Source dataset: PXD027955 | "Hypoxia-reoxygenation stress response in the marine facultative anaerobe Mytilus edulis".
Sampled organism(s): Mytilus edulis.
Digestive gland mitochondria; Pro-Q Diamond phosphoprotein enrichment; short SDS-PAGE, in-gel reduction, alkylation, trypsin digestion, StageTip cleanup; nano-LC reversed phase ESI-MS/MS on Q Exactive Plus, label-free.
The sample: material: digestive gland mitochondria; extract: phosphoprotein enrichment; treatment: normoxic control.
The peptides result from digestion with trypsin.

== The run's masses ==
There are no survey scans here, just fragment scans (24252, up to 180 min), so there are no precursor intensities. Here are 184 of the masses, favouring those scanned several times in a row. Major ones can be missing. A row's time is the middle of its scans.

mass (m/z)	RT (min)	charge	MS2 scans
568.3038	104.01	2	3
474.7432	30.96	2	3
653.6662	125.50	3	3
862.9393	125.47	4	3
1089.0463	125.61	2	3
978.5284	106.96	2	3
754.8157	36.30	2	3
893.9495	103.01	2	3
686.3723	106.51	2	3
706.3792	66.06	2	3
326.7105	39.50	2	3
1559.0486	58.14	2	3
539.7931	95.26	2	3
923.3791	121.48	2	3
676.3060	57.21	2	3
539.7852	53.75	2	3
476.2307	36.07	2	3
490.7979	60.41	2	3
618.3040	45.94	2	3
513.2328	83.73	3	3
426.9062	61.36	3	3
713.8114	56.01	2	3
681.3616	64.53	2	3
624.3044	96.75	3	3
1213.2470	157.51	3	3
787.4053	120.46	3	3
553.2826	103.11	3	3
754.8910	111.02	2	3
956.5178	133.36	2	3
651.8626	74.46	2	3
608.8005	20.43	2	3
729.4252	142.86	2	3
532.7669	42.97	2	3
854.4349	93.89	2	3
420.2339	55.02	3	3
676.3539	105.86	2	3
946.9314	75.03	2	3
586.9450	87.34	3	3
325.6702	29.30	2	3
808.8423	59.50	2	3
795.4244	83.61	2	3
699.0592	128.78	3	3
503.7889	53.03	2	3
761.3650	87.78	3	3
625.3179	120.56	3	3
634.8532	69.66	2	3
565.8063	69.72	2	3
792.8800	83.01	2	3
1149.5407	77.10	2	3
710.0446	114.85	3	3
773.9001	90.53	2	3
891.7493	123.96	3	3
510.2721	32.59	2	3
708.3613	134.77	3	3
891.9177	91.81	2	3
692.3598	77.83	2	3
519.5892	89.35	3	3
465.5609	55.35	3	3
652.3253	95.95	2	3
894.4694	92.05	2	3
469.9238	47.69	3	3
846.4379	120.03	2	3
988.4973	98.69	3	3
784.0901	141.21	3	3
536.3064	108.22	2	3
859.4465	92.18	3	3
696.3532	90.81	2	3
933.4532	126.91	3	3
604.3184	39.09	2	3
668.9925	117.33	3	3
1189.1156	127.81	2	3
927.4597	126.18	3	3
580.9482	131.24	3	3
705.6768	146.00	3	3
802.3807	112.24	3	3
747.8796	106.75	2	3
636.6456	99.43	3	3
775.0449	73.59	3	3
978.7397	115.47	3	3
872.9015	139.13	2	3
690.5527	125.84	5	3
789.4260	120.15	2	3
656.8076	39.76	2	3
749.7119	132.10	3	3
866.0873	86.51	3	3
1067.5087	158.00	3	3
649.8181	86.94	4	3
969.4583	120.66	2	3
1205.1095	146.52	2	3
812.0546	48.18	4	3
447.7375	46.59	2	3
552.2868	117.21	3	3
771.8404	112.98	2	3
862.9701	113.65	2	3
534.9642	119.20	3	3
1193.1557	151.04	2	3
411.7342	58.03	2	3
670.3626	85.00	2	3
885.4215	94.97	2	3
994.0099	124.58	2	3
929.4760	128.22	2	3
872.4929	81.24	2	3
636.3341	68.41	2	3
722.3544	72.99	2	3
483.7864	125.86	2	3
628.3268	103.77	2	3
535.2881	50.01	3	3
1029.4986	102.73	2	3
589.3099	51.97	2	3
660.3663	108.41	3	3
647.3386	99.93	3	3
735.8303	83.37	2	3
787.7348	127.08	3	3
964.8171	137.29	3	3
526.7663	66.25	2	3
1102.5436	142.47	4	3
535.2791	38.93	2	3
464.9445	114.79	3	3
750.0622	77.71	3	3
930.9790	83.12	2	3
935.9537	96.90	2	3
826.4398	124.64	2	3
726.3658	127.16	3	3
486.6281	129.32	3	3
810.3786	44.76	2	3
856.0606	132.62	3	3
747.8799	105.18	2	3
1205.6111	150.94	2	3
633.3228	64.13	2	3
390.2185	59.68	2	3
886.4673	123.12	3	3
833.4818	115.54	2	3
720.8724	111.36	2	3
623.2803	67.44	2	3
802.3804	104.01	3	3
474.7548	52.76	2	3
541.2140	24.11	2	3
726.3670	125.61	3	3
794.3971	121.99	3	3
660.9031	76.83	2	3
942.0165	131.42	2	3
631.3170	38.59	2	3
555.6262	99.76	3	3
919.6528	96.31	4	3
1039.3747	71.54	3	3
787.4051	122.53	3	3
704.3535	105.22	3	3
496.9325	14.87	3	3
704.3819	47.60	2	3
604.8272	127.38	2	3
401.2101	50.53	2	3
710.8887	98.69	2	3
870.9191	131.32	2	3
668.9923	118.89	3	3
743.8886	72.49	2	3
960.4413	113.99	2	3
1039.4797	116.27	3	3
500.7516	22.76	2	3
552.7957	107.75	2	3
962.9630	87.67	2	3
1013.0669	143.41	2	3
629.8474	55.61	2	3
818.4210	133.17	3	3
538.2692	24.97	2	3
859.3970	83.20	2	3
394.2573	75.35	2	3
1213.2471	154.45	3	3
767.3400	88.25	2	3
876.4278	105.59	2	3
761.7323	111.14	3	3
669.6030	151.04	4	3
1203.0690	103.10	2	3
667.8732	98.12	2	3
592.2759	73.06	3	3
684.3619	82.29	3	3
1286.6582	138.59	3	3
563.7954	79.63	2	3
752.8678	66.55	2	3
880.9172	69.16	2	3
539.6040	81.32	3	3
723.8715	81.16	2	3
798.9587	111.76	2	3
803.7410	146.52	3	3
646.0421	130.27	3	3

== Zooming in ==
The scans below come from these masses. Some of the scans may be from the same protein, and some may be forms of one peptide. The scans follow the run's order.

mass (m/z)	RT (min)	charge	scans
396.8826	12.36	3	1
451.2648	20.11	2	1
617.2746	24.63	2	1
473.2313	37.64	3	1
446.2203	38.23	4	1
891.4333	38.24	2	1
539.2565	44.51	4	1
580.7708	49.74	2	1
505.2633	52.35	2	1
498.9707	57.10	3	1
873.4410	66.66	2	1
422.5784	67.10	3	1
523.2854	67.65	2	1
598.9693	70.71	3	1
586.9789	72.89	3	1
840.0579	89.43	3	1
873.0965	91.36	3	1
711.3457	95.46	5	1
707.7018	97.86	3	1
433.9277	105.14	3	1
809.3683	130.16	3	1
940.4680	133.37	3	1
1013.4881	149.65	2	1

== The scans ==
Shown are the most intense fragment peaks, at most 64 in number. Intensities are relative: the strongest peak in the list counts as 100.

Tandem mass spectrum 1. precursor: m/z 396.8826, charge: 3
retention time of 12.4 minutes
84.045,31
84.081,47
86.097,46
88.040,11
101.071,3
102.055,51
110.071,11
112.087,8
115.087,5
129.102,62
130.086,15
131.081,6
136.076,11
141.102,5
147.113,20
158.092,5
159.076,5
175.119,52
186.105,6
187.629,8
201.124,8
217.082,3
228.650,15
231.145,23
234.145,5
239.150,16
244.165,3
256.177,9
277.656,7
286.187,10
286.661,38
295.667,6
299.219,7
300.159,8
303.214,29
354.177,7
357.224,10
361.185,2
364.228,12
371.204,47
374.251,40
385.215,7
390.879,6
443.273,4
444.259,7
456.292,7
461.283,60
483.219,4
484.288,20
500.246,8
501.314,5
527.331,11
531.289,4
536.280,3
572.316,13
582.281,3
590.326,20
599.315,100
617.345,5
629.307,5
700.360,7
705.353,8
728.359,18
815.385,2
Putative peptide: VRDLDESAKR
ID confidence: 0.99
Next best: none
Protein: SPTA (MEDL_68691, A0A8S3VPY6)
Marked peaks: 175.119 [y1], 303.214 [y2], 374.251 [y3], 187.629 [y3(2+)], 461.283 [y4], 231.145 [y4(2+)], 590.326 [y5], 295.667 [y5(2+)], 705.353 [y6], 256.177 [b2], 371.204 [b3], 186.105 [b3(2+)], 484.288 [b4], 599.315 [b5], 300.159 [b5(2+)], 728.359 [b6], 815.385 [b7], 158.092 [y1-17], 286.187 [y2-17], 357.224 [y3-17], 443.273 [y4-18], 444.259 [y4-17], 572.316 [y5-18], 286.661 [y5-18(2+)], 536.280 [y9-18(2+)], 239.150 [b2-17], 354.177 [b3-17], 456.292 [a4], 700.360 [a6], 390.879 [p-18(3+)], 131.081 [int. SA-28], 159.076 [int. SA], 217.082 [int. ES], 500.246 [int. RDLD], 84.045 [immonium E-18], 84.081 [immonium K-17], 86.097 [immonium L/I], 88.040 [immonium D], 102.055 [immonium E], 112.087 [immonium R-17]

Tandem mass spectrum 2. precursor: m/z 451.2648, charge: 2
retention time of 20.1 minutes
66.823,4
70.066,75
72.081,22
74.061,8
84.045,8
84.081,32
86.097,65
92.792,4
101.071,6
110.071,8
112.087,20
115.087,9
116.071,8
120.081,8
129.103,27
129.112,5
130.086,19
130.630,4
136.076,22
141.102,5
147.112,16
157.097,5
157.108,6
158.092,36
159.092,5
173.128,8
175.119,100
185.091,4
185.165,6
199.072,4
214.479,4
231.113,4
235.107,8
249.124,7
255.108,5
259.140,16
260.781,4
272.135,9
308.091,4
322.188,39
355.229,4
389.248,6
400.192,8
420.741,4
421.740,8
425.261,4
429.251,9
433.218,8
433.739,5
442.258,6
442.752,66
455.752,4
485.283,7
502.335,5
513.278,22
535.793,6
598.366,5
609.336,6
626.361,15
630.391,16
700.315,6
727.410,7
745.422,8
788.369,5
Putative peptide: RDQLLTR
ID confidence: 0.99
Next best: none
Protein: SPTA (MEDL_68691, A0A8S3VPY6)
Marked peaks: 175.119 [y1], 389.248 [y3], 502.335 [y4], 630.391 [y5], 745.422 [y6], 272.135 [b2], 400.192 [b3], 513.278 [b4], 626.361 [b5], 727.410 [b6], 157.108 [y1-18], 158.092 [y1-17], 259.140 [y2-17], 255.108 [b2-17], 609.336 [b5-17], 129.112 [a1], 485.283 [a4], 598.366 [a5], 442.258 [p-18(2+)], 442.752 [p-17(2+)], 74.061 [immonium T], 84.045 [immonium Q-17], 86.097 [immonium L/I], 101.071 [immonium Q], 112.087 [immonium R-17]

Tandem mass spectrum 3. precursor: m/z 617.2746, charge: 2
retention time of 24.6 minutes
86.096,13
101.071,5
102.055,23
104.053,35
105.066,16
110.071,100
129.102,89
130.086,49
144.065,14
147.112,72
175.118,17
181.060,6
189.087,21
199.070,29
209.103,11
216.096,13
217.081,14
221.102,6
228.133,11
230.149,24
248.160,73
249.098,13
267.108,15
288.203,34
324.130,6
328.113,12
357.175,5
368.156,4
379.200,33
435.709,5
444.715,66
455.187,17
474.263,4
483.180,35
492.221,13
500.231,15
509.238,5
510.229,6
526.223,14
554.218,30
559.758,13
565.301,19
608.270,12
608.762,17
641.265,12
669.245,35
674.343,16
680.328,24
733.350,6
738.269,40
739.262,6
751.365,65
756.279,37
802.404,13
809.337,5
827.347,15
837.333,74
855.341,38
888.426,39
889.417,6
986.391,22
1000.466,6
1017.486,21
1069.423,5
Putative peptide: DTEHADSVMTK
ID confidence: 0.99
Next best: none
Protein: SPTA (MEDL_68691, A0A8S3VPY6)
Marked peaks: 147.112 [y1], 248.160 [y2], 379.200 [y3], 565.301 [y5], 680.328 [y6], 751.365 [y7], 888.426 [y8], 444.715 [y8(2+)], 509.238 [y9(2+)], 559.758 [y10(2+)], 217.081 [b2], 483.180 [b4], 554.218 [b5], 669.245 [b6], 756.279 [b7], 855.341 [b8], 986.391 [b9], 129.102 [y1-18], 130.086 [y1-17], 230.149 [y2-18], 733.350 [y7-18], 435.709 [y8-18(2+)], 500.231 [y9-18(2+)], 199.070 [b2-18], 328.113 [b3-18], 738.269 [b7-18], 837.333 [b8-18], 1069.423 [b10-18], 189.087 [a2], 455.187 [a4], 526.223 [a5], 827.347 [a8], 608.270 [p-18(2+)], 608.762 [p-17(2+)], 209.103 [int. HA], 249.098 [int. EH-18], 267.108 [int. EH], 324.130 [int. HAD], 368.156 [int. TEH], 102.055 [immonium E], 104.053 [immonium M], 110.071 [immonium H]

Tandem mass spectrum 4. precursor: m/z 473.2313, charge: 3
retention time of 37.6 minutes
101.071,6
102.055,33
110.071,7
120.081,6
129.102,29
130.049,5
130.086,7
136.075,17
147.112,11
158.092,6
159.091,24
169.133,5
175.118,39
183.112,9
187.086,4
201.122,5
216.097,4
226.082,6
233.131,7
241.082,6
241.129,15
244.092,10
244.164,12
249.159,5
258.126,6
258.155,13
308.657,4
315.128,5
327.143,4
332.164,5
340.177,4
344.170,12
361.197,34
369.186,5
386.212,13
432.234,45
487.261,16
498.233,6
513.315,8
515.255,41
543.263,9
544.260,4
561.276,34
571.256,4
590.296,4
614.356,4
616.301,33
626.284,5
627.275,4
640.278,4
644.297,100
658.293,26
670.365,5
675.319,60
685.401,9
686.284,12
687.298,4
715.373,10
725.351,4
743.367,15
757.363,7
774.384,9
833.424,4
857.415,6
Putative peptide: TRQEEVNEAWR
ID confidence: 0.99
Next best: none
Protein: SPTA (MEDL_68691, A0A8S3VPY6)
Marked peaks: 175.118 [y1], 361.197 [y2], 432.234 [y3], 561.276 [y4], 675.319 [y5], 774.384 [y6], 258.155 [b2], 386.212 [b3], 515.255 [b4], 644.297 [b5], 743.367 [b6], 857.415 [b7], 158.092 [y1-17], 344.170 [y2-17], 543.263 [y4-18], 658.293 [y5-17], 757.363 [y6-17], 241.129 [b2-17], 369.186 [b3-17], 498.233 [b4-17], 626.284 [b5-18], 627.275 [b5-17], 725.351 [b6-18], 487.261 [a4], 616.301 [a5], 715.373 [a6], 216.097 [int. NE-28], 226.082 [int. NE-18], 244.092 [int. NE], 315.128 [int. NEA], 101.071 [immonium Q], 102.055 [immonium E], 159.091 [immonium W]

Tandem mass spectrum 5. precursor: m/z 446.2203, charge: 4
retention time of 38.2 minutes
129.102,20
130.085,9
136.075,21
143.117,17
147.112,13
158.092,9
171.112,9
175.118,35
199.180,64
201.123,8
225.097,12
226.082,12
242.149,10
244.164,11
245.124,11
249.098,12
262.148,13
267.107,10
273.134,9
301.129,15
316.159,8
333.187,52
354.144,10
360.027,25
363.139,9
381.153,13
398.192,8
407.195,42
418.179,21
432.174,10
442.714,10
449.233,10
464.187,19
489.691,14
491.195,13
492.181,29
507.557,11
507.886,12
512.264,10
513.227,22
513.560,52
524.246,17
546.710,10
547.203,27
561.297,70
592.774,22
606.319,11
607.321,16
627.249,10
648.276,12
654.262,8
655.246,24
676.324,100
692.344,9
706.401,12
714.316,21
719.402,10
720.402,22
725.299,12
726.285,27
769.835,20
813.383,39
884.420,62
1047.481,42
Putative peptide: LIQNEHYAHDDIASR
ID confidence: 0.99
Next best: none
Protein: SPTA (MEDL_68691, A0A8S3VPY6)
Marked peaks: 175.118 [y1], 262.148 [y2], 333.187 [y3], 561.297 [y5], 676.324 [y6], 813.383 [y7], 407.195 [y7(2+)], 884.420 [y8], 442.714 [y8(2+)], 1047.481 [y9], 524.246 [y9(2+)], 592.774 [y10(2+)], 714.316 [y12(2+)], 158.092 [y1-17], 245.124 [y2-17], 316.159 [y3-17], 398.192 [y7-18(2+)], 769.835 [y13-17(2+)], 199.180 [a2], 242.149 [int. IQ], 249.098 [int. EH-18], 267.107 [int. EH], 273.134 [int. HY-28], 301.129 [int. HY], 363.139 [int. NEH-18], 381.153 [int. NEH], 136.075 [immonium Y]

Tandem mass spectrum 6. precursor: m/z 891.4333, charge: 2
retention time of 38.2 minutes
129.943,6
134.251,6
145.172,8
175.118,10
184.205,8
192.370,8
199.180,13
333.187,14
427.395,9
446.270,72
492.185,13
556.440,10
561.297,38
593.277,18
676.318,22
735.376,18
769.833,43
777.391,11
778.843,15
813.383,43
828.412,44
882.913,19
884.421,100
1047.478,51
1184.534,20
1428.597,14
The same neutral mass as scan 5, in a different charge state and at about the same time. Shared peaks include scan 5's y1, y3, y5, y6, y7, y8 and y9.
Putative peptide: LIQNEHYAHDDIASR
ID confidence: 0.99
Next best: none
Protein: SPTA (MEDL_68691, A0A8S3VPY6)
Marked peaks: 175.118 [y1], 333.187 [y3], 446.270 [y4], 561.297 [y5], 676.318 [y6], 813.383 [y7], 884.421 [y8], 1047.478 [y9], 1184.534 [y10], 735.376 [b6], 769.833 [y13-17(2+)], 199.180 [a2], 882.913 [p-17(2+)]

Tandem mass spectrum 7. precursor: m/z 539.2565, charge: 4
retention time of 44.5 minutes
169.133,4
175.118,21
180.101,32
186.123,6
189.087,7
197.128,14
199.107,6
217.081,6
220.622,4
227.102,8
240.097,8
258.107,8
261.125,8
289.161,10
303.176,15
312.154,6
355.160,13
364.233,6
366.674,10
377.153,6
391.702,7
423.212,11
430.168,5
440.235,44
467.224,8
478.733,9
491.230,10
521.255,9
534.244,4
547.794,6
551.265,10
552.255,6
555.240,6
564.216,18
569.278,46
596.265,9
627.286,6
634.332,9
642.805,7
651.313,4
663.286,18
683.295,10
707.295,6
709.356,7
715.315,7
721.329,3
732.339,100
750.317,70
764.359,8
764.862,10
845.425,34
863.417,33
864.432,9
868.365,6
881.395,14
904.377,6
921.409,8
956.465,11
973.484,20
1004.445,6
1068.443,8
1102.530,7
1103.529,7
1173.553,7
Putative peptide: LM[+15.9949]QTHPEQAEQIYEHQR
ID confidence: 0.99
Next best: none
Protein: SPTA (MEDL_68691, A0A8S3VPY6)
Marked peaks: 175.118 [y1], 303.176 [y2], 440.235 [y3], 220.622 [y3(2+)], 569.278 [y4], 732.339 [y5], 366.674 [y5(2+)], 845.425 [y6], 423.212 [y6(2+)], 973.484 [y7], 1102.530 [y8], 1173.553 [y9], 651.313 [y10(2+)], 764.359 [y12(2+)], 261.125 [b2], 627.286 [b5], 491.230 [b8(2+)], 551.265 [y4-18], 552.255 [y4-17], 715.315 [y5-17], 956.465 [y7-17], 478.733 [y7-17(2+)], 642.805 [y10-17(2+)], 197.128 [b2-64], 199.107 [int. PE-28], 227.102 [int. PE], 240.097 [int. EQ-18], 258.107 [int. EQ], 355.160 [int. PEQ], 430.168 [int. YEH], 555.240 [int. PEQAE], 683.295 [int. PEQAEQ], 764.862 [y12(2+) isotope], 1103.529 [y8 isotope]

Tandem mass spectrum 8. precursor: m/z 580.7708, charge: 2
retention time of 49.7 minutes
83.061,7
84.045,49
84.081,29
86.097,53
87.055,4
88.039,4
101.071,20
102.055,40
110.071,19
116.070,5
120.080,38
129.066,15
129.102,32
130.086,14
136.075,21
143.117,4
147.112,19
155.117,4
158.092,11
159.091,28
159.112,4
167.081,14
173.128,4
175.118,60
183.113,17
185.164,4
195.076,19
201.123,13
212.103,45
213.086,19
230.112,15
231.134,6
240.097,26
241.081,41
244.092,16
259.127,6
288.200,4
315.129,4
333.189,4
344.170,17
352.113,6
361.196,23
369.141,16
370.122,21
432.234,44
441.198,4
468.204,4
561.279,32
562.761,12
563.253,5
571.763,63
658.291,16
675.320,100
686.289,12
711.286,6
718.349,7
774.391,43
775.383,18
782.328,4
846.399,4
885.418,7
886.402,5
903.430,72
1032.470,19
Against scan 4, this peptide measures about 257.15 Da lighter. Recurring here: scan 4's y1, y2, y3, y4, y5 and y6.
Putative peptide: QEEVNEAWR
ID confidence: 0.99
Next best: none
Protein: SPTA (MEDL_68691, A0A8S3VPY6)
Marked peaks: 175.118 [y1], 361.196 [y2], 432.234 [y3], 561.279 [y4], 675.320 [y5], 774.391 [y6], 903.430 [y7], 1032.470 [y8], 158.092 [y1-17], 344.170 [y2-17], 658.291 [y5-17], 885.418 [y7-18], 886.402 [y7-17], 240.097 [b2-18], 241.081 [b2-17], 369.141 [b3-18], 370.122 [b3-17], 468.204 [b4-18], 711.286 [b6-18], 782.328 [b7-18], 101.071 [a1], 230.112 [a2], 571.763 [p-18(2+)], 244.092 [int. NE], 315.129 [int. NEA], 84.045 [immonium E-18], 87.055 [immonium N], 102.055 [immonium E], 159.091 [immonium W]

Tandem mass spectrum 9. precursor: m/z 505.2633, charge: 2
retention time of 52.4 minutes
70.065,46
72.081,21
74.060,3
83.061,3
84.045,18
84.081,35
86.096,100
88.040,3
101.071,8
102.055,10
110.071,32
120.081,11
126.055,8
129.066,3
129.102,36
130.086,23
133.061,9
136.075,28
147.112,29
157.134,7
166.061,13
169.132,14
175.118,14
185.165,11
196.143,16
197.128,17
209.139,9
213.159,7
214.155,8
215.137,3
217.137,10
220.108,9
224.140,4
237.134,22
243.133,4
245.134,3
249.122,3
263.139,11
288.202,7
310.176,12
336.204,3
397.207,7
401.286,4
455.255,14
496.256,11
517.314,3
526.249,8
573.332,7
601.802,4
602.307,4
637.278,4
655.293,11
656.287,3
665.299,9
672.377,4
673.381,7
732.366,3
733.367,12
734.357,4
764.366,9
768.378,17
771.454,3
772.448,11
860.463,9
Putative peptide: QLLEESYK
ID confidence: 0.99
Next best: none
Protein: SPTA (MEDL_68691, A0A8S3VPY6)
Marked peaks: 147.112 [y1], 310.176 [y2], 397.207 [y3], 526.249 [y4], 655.293 [y5], 768.378 [y6], 129.102 [y1-18], 130.086 [y1-17], 637.278 [y5-18], 224.140 [b2-18], 101.071 [a1], 214.155 [a2], 496.256 [p-18(2+)], 84.045 [immonium E-18], 84.081 [immonium K-17], 86.096 [immonium L/I], 102.055 [immonium E], 136.075 [immonium Y]

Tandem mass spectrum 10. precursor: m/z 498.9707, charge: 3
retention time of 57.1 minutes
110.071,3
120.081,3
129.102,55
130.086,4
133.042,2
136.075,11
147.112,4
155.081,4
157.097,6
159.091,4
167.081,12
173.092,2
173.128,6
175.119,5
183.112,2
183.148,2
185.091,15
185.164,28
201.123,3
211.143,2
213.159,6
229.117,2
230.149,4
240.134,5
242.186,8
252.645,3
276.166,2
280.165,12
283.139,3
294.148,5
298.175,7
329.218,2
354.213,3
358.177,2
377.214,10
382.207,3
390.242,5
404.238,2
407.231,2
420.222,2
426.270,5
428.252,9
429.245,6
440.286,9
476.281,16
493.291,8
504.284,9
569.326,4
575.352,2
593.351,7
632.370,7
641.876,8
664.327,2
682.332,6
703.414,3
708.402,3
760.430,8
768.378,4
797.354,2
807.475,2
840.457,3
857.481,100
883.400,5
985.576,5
Putative peptide: IVPSLKPGAGVVTTR
ID confidence: 0.99
Next best: none
Protein: Butanoate coenzyme A-transferase,4-hydroxybutyrate coenzyme A transferase (MEDL_43266, A0A8S3TKU3)
Marked peaks: 175.119 [y1], 276.166 [y2], 377.214 [y3], 476.281 [y4], 575.352 [y5], 632.370 [y6], 703.414 [y7], 760.430 [y8], 857.481 [y9], 429.245 [y9(2+)], 985.576 [y10], 493.291 [y10(2+)], 593.351 [y12(2+)], 641.876 [y13(2+)], 428.252 [y13(3+)], 213.159 [b2], 840.457 [y9-17], 185.164 [a2], 129.102 [int. GV-28], 155.081 [int. PG], 157.097 [int. GV], 167.081 [int. PS-18], 173.128 [int. SL-28], 183.112 [int. SL-18], 185.091 [int. PS], 201.123 [int. SL], 242.186 [int. LK], 280.165 [int. PSL-18], 283.139 [int. PGAG], 298.175 [int. PSL], 329.218 [int. SLK], 354.213 [int. KPGA], 382.207 [int. PGAGV], 426.270 [int. PSLK]

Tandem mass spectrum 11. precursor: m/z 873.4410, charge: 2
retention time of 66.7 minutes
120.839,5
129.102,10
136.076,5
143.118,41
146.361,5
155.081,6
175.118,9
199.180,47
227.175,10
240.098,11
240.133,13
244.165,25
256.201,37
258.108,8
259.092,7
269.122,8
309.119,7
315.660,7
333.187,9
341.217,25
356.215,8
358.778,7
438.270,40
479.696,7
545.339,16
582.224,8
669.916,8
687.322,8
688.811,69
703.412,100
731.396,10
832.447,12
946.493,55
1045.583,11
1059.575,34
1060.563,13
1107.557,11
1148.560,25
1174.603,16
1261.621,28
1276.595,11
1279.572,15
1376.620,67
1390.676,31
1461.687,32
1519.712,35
Putative peptide: LIEESDINTADIKER
ID confidence: 0.90
Next best: none
Protein: SPTA (MEDL_68691, A0A8S3VPY6)
Marked peaks: 175.118 [y1], 545.339 [y4], 731.396 [y6], 832.447 [y7], 946.493 [y8], 1059.575 [y9], 1174.603 [y10], 1261.621 [y11], 1390.676 [y12], 1519.712 [y13], 227.175 [b2], 356.215 [b3], 687.322 [b6], 199.180 [a2]

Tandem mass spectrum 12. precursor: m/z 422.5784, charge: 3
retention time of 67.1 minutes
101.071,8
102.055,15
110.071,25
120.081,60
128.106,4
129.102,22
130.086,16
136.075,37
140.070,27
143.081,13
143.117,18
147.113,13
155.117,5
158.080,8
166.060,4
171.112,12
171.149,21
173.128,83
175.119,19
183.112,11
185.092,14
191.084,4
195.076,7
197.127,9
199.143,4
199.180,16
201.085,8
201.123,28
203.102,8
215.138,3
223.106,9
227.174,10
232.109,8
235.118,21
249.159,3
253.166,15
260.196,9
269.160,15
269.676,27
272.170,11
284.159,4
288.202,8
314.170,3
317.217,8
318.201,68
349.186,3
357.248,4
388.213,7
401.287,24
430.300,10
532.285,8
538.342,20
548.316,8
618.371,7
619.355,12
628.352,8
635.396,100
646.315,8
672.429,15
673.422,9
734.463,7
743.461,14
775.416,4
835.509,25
Putative peptide: ETTVTVPHLIR
ID confidence: 0.99
Next best: none
Protein: Uncharacterized protein (MEDL_57681, A0A8S3UHQ3)
Marked peaks: 175.119 [y1], 288.202 [y2], 401.287 [y3], 538.342 [y4], 269.676 [y4(2+)], 635.396 [y5], 318.201 [y5(2+)], 734.463 [y6], 835.509 [y7], 618.371 [y5-17], 102.055 [a1], 203.102 [a2], 110.071 [immonium H]

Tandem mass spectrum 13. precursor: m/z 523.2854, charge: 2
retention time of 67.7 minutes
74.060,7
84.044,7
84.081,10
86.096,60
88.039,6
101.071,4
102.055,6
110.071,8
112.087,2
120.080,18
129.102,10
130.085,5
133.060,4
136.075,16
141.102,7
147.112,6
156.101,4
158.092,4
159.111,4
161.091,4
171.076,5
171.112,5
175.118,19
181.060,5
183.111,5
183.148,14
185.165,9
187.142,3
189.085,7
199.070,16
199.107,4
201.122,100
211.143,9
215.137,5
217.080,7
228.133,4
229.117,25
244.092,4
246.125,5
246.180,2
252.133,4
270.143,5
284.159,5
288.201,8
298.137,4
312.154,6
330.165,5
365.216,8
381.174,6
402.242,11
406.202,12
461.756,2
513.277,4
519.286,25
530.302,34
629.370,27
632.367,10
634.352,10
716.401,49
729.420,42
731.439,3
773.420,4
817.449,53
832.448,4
Putative peptide: DLTSVQNLR
ID confidence: 0.99
Next best: none
Protein: SPTA (MEDL_68691, A0A8S3VPY6)
Marked peaks: 175.118 [y1], 288.201 [y2], 402.242 [y3], 530.302 [y4], 629.370 [y5], 716.401 [y6], 817.449 [y7], 229.117 [b2], 330.165 [b3], 158.092 [y1-17], 513.277 [y4-17], 312.154 [b3-18], 88.039 [a1], 201.122 [a2], 161.091 [int. TS-28], 171.076 [int. TS-18], 187.142 [int. LT-28], 189.085 [int. TS], 215.137 [int. LT], 228.133 [int. VQ], 74.060 [immonium T], 84.044 [immonium Q-17], 86.096 [immonium L/I], 101.071 [immonium Q], 112.087 [immonium R-17]

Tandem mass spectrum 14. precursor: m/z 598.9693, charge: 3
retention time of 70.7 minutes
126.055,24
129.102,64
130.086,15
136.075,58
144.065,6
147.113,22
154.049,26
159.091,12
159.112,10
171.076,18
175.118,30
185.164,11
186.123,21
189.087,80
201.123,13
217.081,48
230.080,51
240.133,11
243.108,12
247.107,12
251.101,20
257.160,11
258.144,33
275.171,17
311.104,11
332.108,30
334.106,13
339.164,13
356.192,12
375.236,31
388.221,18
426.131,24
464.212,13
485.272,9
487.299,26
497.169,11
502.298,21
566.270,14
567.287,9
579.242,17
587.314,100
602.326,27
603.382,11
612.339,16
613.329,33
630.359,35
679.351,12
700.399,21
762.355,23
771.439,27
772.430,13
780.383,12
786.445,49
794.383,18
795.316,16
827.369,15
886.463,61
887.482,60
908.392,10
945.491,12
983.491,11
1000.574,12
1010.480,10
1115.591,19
Putative peptide: SEDYGKDLTGVQNLQK
ID confidence: 0.99
Next best: none
Protein: a variant or close relative of SPTA (MEDL_68691, A0A8S3VPY6)
Marked peaks: 147.113 [y1], 275.171 [y2], 502.298 [y4], 630.359 [y5], 786.445 [y7], 887.482 [y8], 1000.574 [y9], 1115.591 [y10], 217.081 [b2], 332.108 [b3], 795.316 [b7], 908.392 [b8], 129.102 [y1-18], 130.086 [y1-17], 257.160 [y2-18], 258.144 [y2-17], 485.272 [y4-17], 613.329 [y5-17], 189.087 [a2], 356.192 [int. QNL], 464.212 [int. DYGK], 136.075 [immonium Y]

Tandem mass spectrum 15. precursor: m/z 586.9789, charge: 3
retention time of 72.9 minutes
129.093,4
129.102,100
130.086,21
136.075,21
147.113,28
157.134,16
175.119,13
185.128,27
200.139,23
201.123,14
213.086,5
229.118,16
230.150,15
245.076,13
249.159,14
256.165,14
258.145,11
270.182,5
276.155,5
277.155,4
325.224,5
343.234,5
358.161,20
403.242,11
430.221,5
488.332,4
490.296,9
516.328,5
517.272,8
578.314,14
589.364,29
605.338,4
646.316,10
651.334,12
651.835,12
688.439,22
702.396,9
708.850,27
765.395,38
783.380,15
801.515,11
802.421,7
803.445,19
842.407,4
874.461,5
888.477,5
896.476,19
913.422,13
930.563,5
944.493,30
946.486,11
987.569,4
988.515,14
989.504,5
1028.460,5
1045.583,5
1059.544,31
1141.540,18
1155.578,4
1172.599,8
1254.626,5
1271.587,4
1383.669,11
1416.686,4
Putative peptide: TKLDELANAREELEK
ID confidence: 0.99
Next best: none
Protein: SPTA (MEDL_68691, A0A8S3VPY6)
Marked peaks: 147.113 [y1], 276.155 [y2], 874.461 [y7], 988.515 [y8], 1059.544 [y9], 651.334 [y11(2+)], 1416.686 [y12], 708.850 [y12(2+)], 765.395 [y13(2+)], 230.150 [b2], 343.234 [b3], 129.102 [y1-18], 130.086 [y1-17], 258.145 [y2-18], 325.224 [b3-18], 358.161 [int. LDE], 651.835 [y11(2+) isotope]

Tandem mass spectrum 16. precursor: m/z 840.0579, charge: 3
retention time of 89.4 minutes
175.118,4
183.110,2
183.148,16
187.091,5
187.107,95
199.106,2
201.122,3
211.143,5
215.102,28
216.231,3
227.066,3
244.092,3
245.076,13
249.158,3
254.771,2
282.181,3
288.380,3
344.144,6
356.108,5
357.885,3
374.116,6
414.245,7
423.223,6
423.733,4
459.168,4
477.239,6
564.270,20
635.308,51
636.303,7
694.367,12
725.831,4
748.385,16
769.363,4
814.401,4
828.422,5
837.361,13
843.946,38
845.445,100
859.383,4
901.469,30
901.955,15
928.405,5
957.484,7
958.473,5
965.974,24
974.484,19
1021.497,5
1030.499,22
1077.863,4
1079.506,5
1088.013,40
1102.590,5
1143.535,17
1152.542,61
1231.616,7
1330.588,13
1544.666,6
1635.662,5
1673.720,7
Putative peptide: DVEDEEDWIREKEPIASSTNR
ID confidence: 0.99
Next best: none
Protein: SPTA (MEDL_68691, A0A8S3VPY6)
Marked peaks: 175.118 [y1], 477.239 [y4], 564.270 [y5], 635.308 [y6], 748.385 [y7], 845.445 [y8], 423.223 [y8(2+)], 974.484 [y9], 1102.590 [y10], 1231.616 [y11], 694.367 [y12(2+)], 843.946 [y14(2+)], 901.469 [y15(2+)], 965.974 [y16(2+)], 1030.499 [y17(2+)], 1088.013 [y18(2+)], 1152.542 [y19(2+)], 215.102 [b2], 344.144 [b3], 459.168 [b4], 1544.666 [b12], 1673.720 [b13], 837.361 [b13(2+)], 187.091 [y3-17(2+)], 828.422 [y8-17], 1021.497 [y17-18(2+)], 1079.506 [y18-17(2+)], 1143.535 [y19-18(2+)], 187.107 [a2], 183.148 [int. PI-28], 211.143 [int. PI], 227.066 [int. ED-18], 245.076 [int. ED], 282.181 [int. PIA], 356.108 [int. EDE-18], 374.116 [int. EDE], 414.245 [int. REK]

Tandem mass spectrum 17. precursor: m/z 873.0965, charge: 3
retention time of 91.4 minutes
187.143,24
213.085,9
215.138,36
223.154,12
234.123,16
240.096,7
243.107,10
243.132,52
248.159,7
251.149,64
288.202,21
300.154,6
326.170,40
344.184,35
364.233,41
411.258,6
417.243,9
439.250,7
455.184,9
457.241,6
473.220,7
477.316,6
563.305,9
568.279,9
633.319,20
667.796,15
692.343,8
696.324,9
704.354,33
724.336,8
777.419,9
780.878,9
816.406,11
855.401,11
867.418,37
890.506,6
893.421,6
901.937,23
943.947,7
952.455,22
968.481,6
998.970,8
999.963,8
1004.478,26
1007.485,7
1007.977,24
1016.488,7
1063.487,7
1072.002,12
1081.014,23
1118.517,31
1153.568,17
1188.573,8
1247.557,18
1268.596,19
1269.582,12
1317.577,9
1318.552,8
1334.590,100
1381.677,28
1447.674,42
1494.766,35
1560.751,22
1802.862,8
Putative peptide: IETIEQTGGQLISENHYASEEIR
ID confidence: 0.99
Next best: none
Protein: SPTA (MEDL_68691, A0A8S3VPY6)
Marked peaks: 288.202 [y2], 417.243 [y3], 633.319 [y5], 704.354 [y6], 867.418 [y7], 1004.478 [y8], 1118.517 [y9], 1247.557 [y10], 1334.590 [y11], 667.796 [y11(2+)], 1447.674 [y12], 724.336 [y12(2+)], 1560.751 [y13], 780.878 [y13(2+)], 1802.862 [y16], 901.937 [y16(2+)], 952.455 [y17(2+)], 1016.488 [y18(2+)], 1081.014 [y19(2+)], 243.132 [b2], 344.184 [b3], 1317.577 [y11-17], 893.421 [y16-17(2+)], 943.947 [y17-17(2+)], 1007.485 [y18-18(2+)], 1007.977 [y18-17(2+)], 1072.002 [y19-18(2+)], 326.170 [b3-18], 439.250 [b4-18], 855.401 [b8-17], 1153.568 [b11-17], 215.138 [a2], 243.107 [int. GGQ], 473.220 [int. ETIE]
Another precursor seems to contribute: IHLLDGQLYETDVTK, charge 2, m/z 872.96; its peaks: 248.159 [y2], 251.149 [b2], 364.233 [b3], 477.316 [b4], 563.305 [y5], 692.343 [y6], 777.419 [b7], 890.506 [b8], 1268.596 [y11], 1381.677 [y12], 1494.766 [y13]

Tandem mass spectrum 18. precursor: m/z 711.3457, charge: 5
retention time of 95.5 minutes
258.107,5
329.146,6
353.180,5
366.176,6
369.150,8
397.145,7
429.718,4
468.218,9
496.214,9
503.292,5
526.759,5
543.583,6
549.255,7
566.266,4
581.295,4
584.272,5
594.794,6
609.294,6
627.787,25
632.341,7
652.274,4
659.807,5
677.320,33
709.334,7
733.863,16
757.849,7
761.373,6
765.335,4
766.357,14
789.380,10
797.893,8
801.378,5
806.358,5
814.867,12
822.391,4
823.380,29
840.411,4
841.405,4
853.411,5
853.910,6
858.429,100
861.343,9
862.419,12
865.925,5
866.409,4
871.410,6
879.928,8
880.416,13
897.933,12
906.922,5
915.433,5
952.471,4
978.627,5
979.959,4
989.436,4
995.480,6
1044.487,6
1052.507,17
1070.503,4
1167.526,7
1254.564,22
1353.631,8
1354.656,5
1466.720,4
Putative peptide: DLHNHEDKVTEVNNLAEQLVSDGHPEENTIR
ID confidence: 0.99
Next best: none
Protein: SPTA (MEDL_68691, A0A8S3VPY6)
Marked peaks: 503.292 [y4], 632.341 [y5], 761.373 [y6], 858.429 [y7], 429.718 [y7(2+)], 995.480 [y8], 1052.507 [y9], 526.759 [y9(2+)], 1167.526 [y10], 584.272 [y10(2+)], 1254.564 [y11], 627.787 [y11(2+)], 1353.631 [y12], 677.320 [y12(2+)], 1466.720 [y13], 733.863 [y13(2+)], 797.893 [y14(2+)], 862.419 [y15(2+)], 897.933 [y16(2+)], 822.391 [y22(3+)], 366.176 [b3], 861.343 [b7], 989.436 [b8], 659.807 [b11(2+)], 709.334 [b12(2+)], 766.357 [b13(2+)], 823.380 [b14(2+)], 549.255 [b14(3+)], 879.928 [b15(2+)], 915.433 [b16(2+)], 979.959 [b17(2+)], 853.411 [b23(3+)], 840.411 [y7-18], 841.405 [y7-17], 789.380 [y14-17(2+)], 853.910 [y15-17(2+)], 1070.503 [b9-18], 757.849 [b13-17(2+)], 814.867 [b14-17(2+)], 871.410 [b15-17(2+)], 906.922 [b16-17(2+)], 258.107 [int. EQ], 329.146 [int. AEQ], 397.145 [int. SDGH]

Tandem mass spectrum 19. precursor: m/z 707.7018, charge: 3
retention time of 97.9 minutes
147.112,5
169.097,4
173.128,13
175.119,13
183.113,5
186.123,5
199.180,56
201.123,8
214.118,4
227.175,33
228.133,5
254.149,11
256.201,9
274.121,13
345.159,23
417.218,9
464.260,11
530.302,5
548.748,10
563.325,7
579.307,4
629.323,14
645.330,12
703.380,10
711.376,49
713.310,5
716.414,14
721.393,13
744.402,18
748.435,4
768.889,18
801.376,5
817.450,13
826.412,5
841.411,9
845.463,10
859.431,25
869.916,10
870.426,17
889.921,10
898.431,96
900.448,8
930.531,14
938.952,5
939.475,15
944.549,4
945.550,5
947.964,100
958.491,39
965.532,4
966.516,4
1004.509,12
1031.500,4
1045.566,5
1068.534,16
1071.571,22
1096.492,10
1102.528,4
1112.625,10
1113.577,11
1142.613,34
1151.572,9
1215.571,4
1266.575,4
Against scan 13, this peptide measures about 1075.53 Da heavier. Recurring here: that scan's y1, y4, y6 and y7.
Putative peptide: LLVGSDDYGRDLTSVQNLR
ID confidence: 0.99
Next best: none
Protein: SPTA (MEDL_68691, A0A8S3VPY6)
Marked peaks: 175.119 [y1], 530.302 [y4], 716.414 [y6], 817.450 [y7], 930.531 [y8], 1045.566 [y9], 711.376 [y12(2+)], 768.889 [y13(2+)], 826.412 [y14(2+)], 869.916 [y15(2+)], 898.431 [y16(2+)], 947.964 [y17(2+)], 1004.509 [y18(2+)], 227.175 [b2], 889.921 [y16-17(2+)], 938.952 [y17-18(2+)], 199.180 [a2], 228.133 [int. VQ]

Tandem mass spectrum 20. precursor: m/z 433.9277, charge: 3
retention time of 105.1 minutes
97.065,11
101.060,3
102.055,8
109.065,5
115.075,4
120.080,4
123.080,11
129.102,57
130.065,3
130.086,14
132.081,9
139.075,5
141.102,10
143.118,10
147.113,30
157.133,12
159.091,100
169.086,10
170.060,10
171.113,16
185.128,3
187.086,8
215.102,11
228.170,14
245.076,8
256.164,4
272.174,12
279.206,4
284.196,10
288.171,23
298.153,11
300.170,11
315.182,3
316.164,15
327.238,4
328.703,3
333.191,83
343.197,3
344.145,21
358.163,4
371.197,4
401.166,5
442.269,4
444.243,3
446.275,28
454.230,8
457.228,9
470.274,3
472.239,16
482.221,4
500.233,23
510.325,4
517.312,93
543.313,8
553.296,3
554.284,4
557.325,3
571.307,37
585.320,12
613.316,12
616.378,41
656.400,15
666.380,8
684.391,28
Putative peptide: VKVDEIVALWK
ID confidence: 0.99
Next best: none
Protein: SPTA (MEDL_68691, A0A8S3VPY6)
Marked peaks: 147.113 [y1], 333.191 [y2], 446.275 [y3], 517.312 [y4], 616.378 [y5], 228.170 [b2], 327.238 [b3], 442.269 [b4], 571.307 [b5], 684.391 [b6], 129.102 [y1-18], 130.086 [y1-17], 315.182 [y2-18], 316.164 [y2-17], 553.296 [b5-18], 554.284 [b5-17], 666.380 [b6-18], 543.313 [a5], 656.400 [a6], 143.118 [int. VA-28], 157.133 [int. AL-28], 171.113 [int. VA], 185.128 [int. AL], 215.102 [int. VD], 245.076 [int. DE], 272.174 [int. LW-28], 284.196 [int. IVA], 300.170 [int. LW], 343.197 [int. KVD], 344.145 [int. VDE], 358.163 [int. DEI], 457.228 [int. VDEI], 470.274 [int. VALW], 472.239 [int. KVDE], 102.055 [immonium E], 159.091 [immonium W]

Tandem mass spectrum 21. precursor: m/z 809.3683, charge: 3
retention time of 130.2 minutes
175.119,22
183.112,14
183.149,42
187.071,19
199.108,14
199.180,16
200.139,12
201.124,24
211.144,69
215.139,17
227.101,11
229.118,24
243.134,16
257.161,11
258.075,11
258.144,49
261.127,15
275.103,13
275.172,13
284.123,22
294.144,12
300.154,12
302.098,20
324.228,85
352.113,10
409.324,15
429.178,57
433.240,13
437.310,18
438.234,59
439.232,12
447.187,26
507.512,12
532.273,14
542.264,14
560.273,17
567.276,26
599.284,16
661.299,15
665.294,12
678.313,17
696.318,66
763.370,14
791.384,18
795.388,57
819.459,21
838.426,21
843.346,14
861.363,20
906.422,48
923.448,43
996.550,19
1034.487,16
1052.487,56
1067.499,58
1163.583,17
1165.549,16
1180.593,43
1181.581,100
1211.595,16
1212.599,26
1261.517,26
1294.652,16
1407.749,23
Putative peptide: EGIM[+15.9949]IGEDVGEDLEQVEEYQK
ID confidence: 0.99
Next best: none
Protein: SPTA (MEDL_68691, A0A8S3VPY6)
Marked peaks: 275.172 [y2], 438.234 [y3], 567.276 [y4], 696.318 [y5], 795.388 [y6], 923.448 [y7], 1052.487 [y8], 187.071 [b2], 300.154 [b3], 447.187 [b4], 560.273 [b5], 861.363 [b8], 1261.517 [b12], 257.161 [y2-18], 258.144 [y2-17], 678.313 [y5-18], 906.422 [y7-17], 1034.487 [y8-18], 429.178 [b4-18], 542.264 [b5-18], 599.284 [b6-18], 843.346 [b8-18], 201.124 [int. DL-28], 215.139 [int. LE-28], 229.118 [int. DL], 243.134 [int. LE], 261.127 [int. IM[+15.9949]], 302.098 [int. GED]

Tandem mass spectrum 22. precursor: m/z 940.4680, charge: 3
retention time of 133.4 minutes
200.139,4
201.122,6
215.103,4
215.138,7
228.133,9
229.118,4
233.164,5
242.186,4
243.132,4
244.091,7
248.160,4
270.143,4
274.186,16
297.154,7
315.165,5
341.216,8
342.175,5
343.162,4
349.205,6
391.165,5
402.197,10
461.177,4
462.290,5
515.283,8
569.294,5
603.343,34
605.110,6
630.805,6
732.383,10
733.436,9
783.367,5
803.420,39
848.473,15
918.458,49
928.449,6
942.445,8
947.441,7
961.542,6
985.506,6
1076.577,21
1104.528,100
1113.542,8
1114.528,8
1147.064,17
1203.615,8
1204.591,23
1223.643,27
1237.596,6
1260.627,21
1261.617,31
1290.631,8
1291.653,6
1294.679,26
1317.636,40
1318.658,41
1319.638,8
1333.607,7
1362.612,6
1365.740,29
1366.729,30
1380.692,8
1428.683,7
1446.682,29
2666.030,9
Putative peptide: IKDLNSQADQFIEGGVWDAESLEVR
ID confidence: 0.99
Next best: none
Protein: SPTA (MEDL_68691, A0A8S3VPY6)
Marked peaks: 274.186 [y2], 603.343 [y5], 732.383 [y6], 803.420 [y7], 918.458 [y8], 1104.528 [y9], 1203.615 [y10], 1317.636 [y12], 1446.682 [y13], 242.186 [b2], 985.506 [b9], 1113.542 [b10], 1260.627 [b11], 630.805 [b11(2+)], 1428.683 [y13-18], 200.139 [int. LN-28], 201.122 [int. SL], 215.138 [int. IE-28], 228.133 [int. LN], 229.118 [int. DL], 243.132 [int. IE], 244.091 [int. DQ], 297.154 [int. LNS-18], 315.165 [int. LNS], 343.162 [int. DLN]

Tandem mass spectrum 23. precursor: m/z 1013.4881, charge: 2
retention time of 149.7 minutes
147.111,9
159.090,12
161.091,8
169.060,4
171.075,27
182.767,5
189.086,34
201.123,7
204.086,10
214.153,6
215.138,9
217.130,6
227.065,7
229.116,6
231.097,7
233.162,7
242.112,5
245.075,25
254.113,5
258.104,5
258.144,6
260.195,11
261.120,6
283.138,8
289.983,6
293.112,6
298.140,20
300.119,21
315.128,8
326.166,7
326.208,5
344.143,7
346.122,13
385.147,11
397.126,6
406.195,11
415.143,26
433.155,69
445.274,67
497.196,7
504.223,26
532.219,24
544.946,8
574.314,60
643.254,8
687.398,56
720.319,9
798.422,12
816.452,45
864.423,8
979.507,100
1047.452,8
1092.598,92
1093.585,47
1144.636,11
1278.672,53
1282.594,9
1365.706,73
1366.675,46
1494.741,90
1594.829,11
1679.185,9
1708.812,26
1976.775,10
Putative peptide: STEDVESWLYEIEGQLK
ID confidence: 0.99
Next best: none
Protein: SPTA (MEDL_68691, A0A8S3VPY6)
Marked peaks: 147.111 [y1], 260.195 [y2], 445.274 [y4], 574.314 [y5], 687.398 [y6], 816.452 [y7], 979.507 [y8], 1092.598 [y9], 1278.672 [y10], 1365.706 [y11], 1494.741 [y12], 1708.812 [y14], 189.086 [b2], 433.155 [b4], 532.219 [b5], 1047.452 [b9], 798.422 [y7-18], 171.075 [b2-18], 300.119 [b3-18], 415.143 [b4-18], 643.254 [b6-18], 161.091 [a2], 201.123 [int. VE-28], 227.065 [int. ED-18], 229.116 [int. VE], 231.097 [int. TE], 245.075 [int. ED], 293.112 [int. YE], 315.128 [int. EGQ], 344.143 [int. EDV], 346.122 [int. TED], 406.195 [int. LYE], 159.090 [immonium W]

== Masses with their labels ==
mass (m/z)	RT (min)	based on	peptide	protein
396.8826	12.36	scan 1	VRDLDESAKR	SPTA (A0A8S3VPY6)
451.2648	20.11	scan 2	RDQLLTR	SPTA (A0A8S3VPY6)
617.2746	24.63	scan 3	DTEHADSVMTK	SPTA (A0A8S3VPY6)
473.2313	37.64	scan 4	TRQEEVNEAWR	SPTA (A0A8S3VPY6)
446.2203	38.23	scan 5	LIQNEHYAHDDIASR	SPTA (A0A8S3VPY6)
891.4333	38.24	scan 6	LIQNEHYAHDDIASR	SPTA (A0A8S3VPY6)
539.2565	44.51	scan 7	LM[+15.9949]QTHPEQAEQIYEHQR	SPTA (A0A8S3VPY6)
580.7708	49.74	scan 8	QEEVNEAWR	SPTA (A0A8S3VPY6)
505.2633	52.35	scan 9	QLLEESYK	SPTA (A0A8S3VPY6)
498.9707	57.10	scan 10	IVPSLKPGAGVVTTR	Butanoate coenzyme A-transferase,4-hydroxybutyrate coenzyme A transferase (A0A8S3TKU3)
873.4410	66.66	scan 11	LIEESDINTADIKER	SPTA (A0A8S3VPY6)
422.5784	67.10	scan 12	ETTVTVPHLIR	Uncharacterized protein (A0A8S3UHQ3)
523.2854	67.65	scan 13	DLTSVQNLR	SPTA (A0A8S3VPY6)
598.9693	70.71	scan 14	SEDYGKDLTGVQNLQK	a variant or close relative of SPTA (A0A8S3VPY6)
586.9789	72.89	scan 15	TKLDELANAREELEK	SPTA (A0A8S3VPY6)
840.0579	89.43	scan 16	DVEDEEDWIREKEPIASSTNR	SPTA (A0A8S3VPY6)
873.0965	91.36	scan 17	IETIEQTGGQLISENHYASEEIR	SPTA (A0A8S3VPY6)
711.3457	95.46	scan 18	DLHNHEDKVTEVNNLAEQLVSDGHPEENTIR	SPTA (A0A8S3VPY6)
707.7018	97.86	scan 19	LLVGSDDYGRDLTSVQNLR	SPTA (A0A8S3VPY6)
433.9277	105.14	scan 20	VKVDEIVALWK	SPTA (A0A8S3VPY6)
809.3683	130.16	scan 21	EGIM[+15.9949]IGEDVGEDLEQVEEYQK	SPTA (A0A8S3VPY6)
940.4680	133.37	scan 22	IKDLNSQADQFIEGGVWDAESLEVR	SPTA (A0A8S3VPY6)
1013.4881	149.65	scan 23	STEDVESWLYEIEGQLK	SPTA (A0A8S3VPY6)

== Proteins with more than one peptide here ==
- Scans 1, 2, 3, 4, 5, 6, 7, 8, 9, 11, 13, 14, 15, 16, 17, 18, 19, 20, 21, 22 and 23: 20 peptides of SPTA (MEDL_68691, A0A8S3VPY6) or of its close relatives.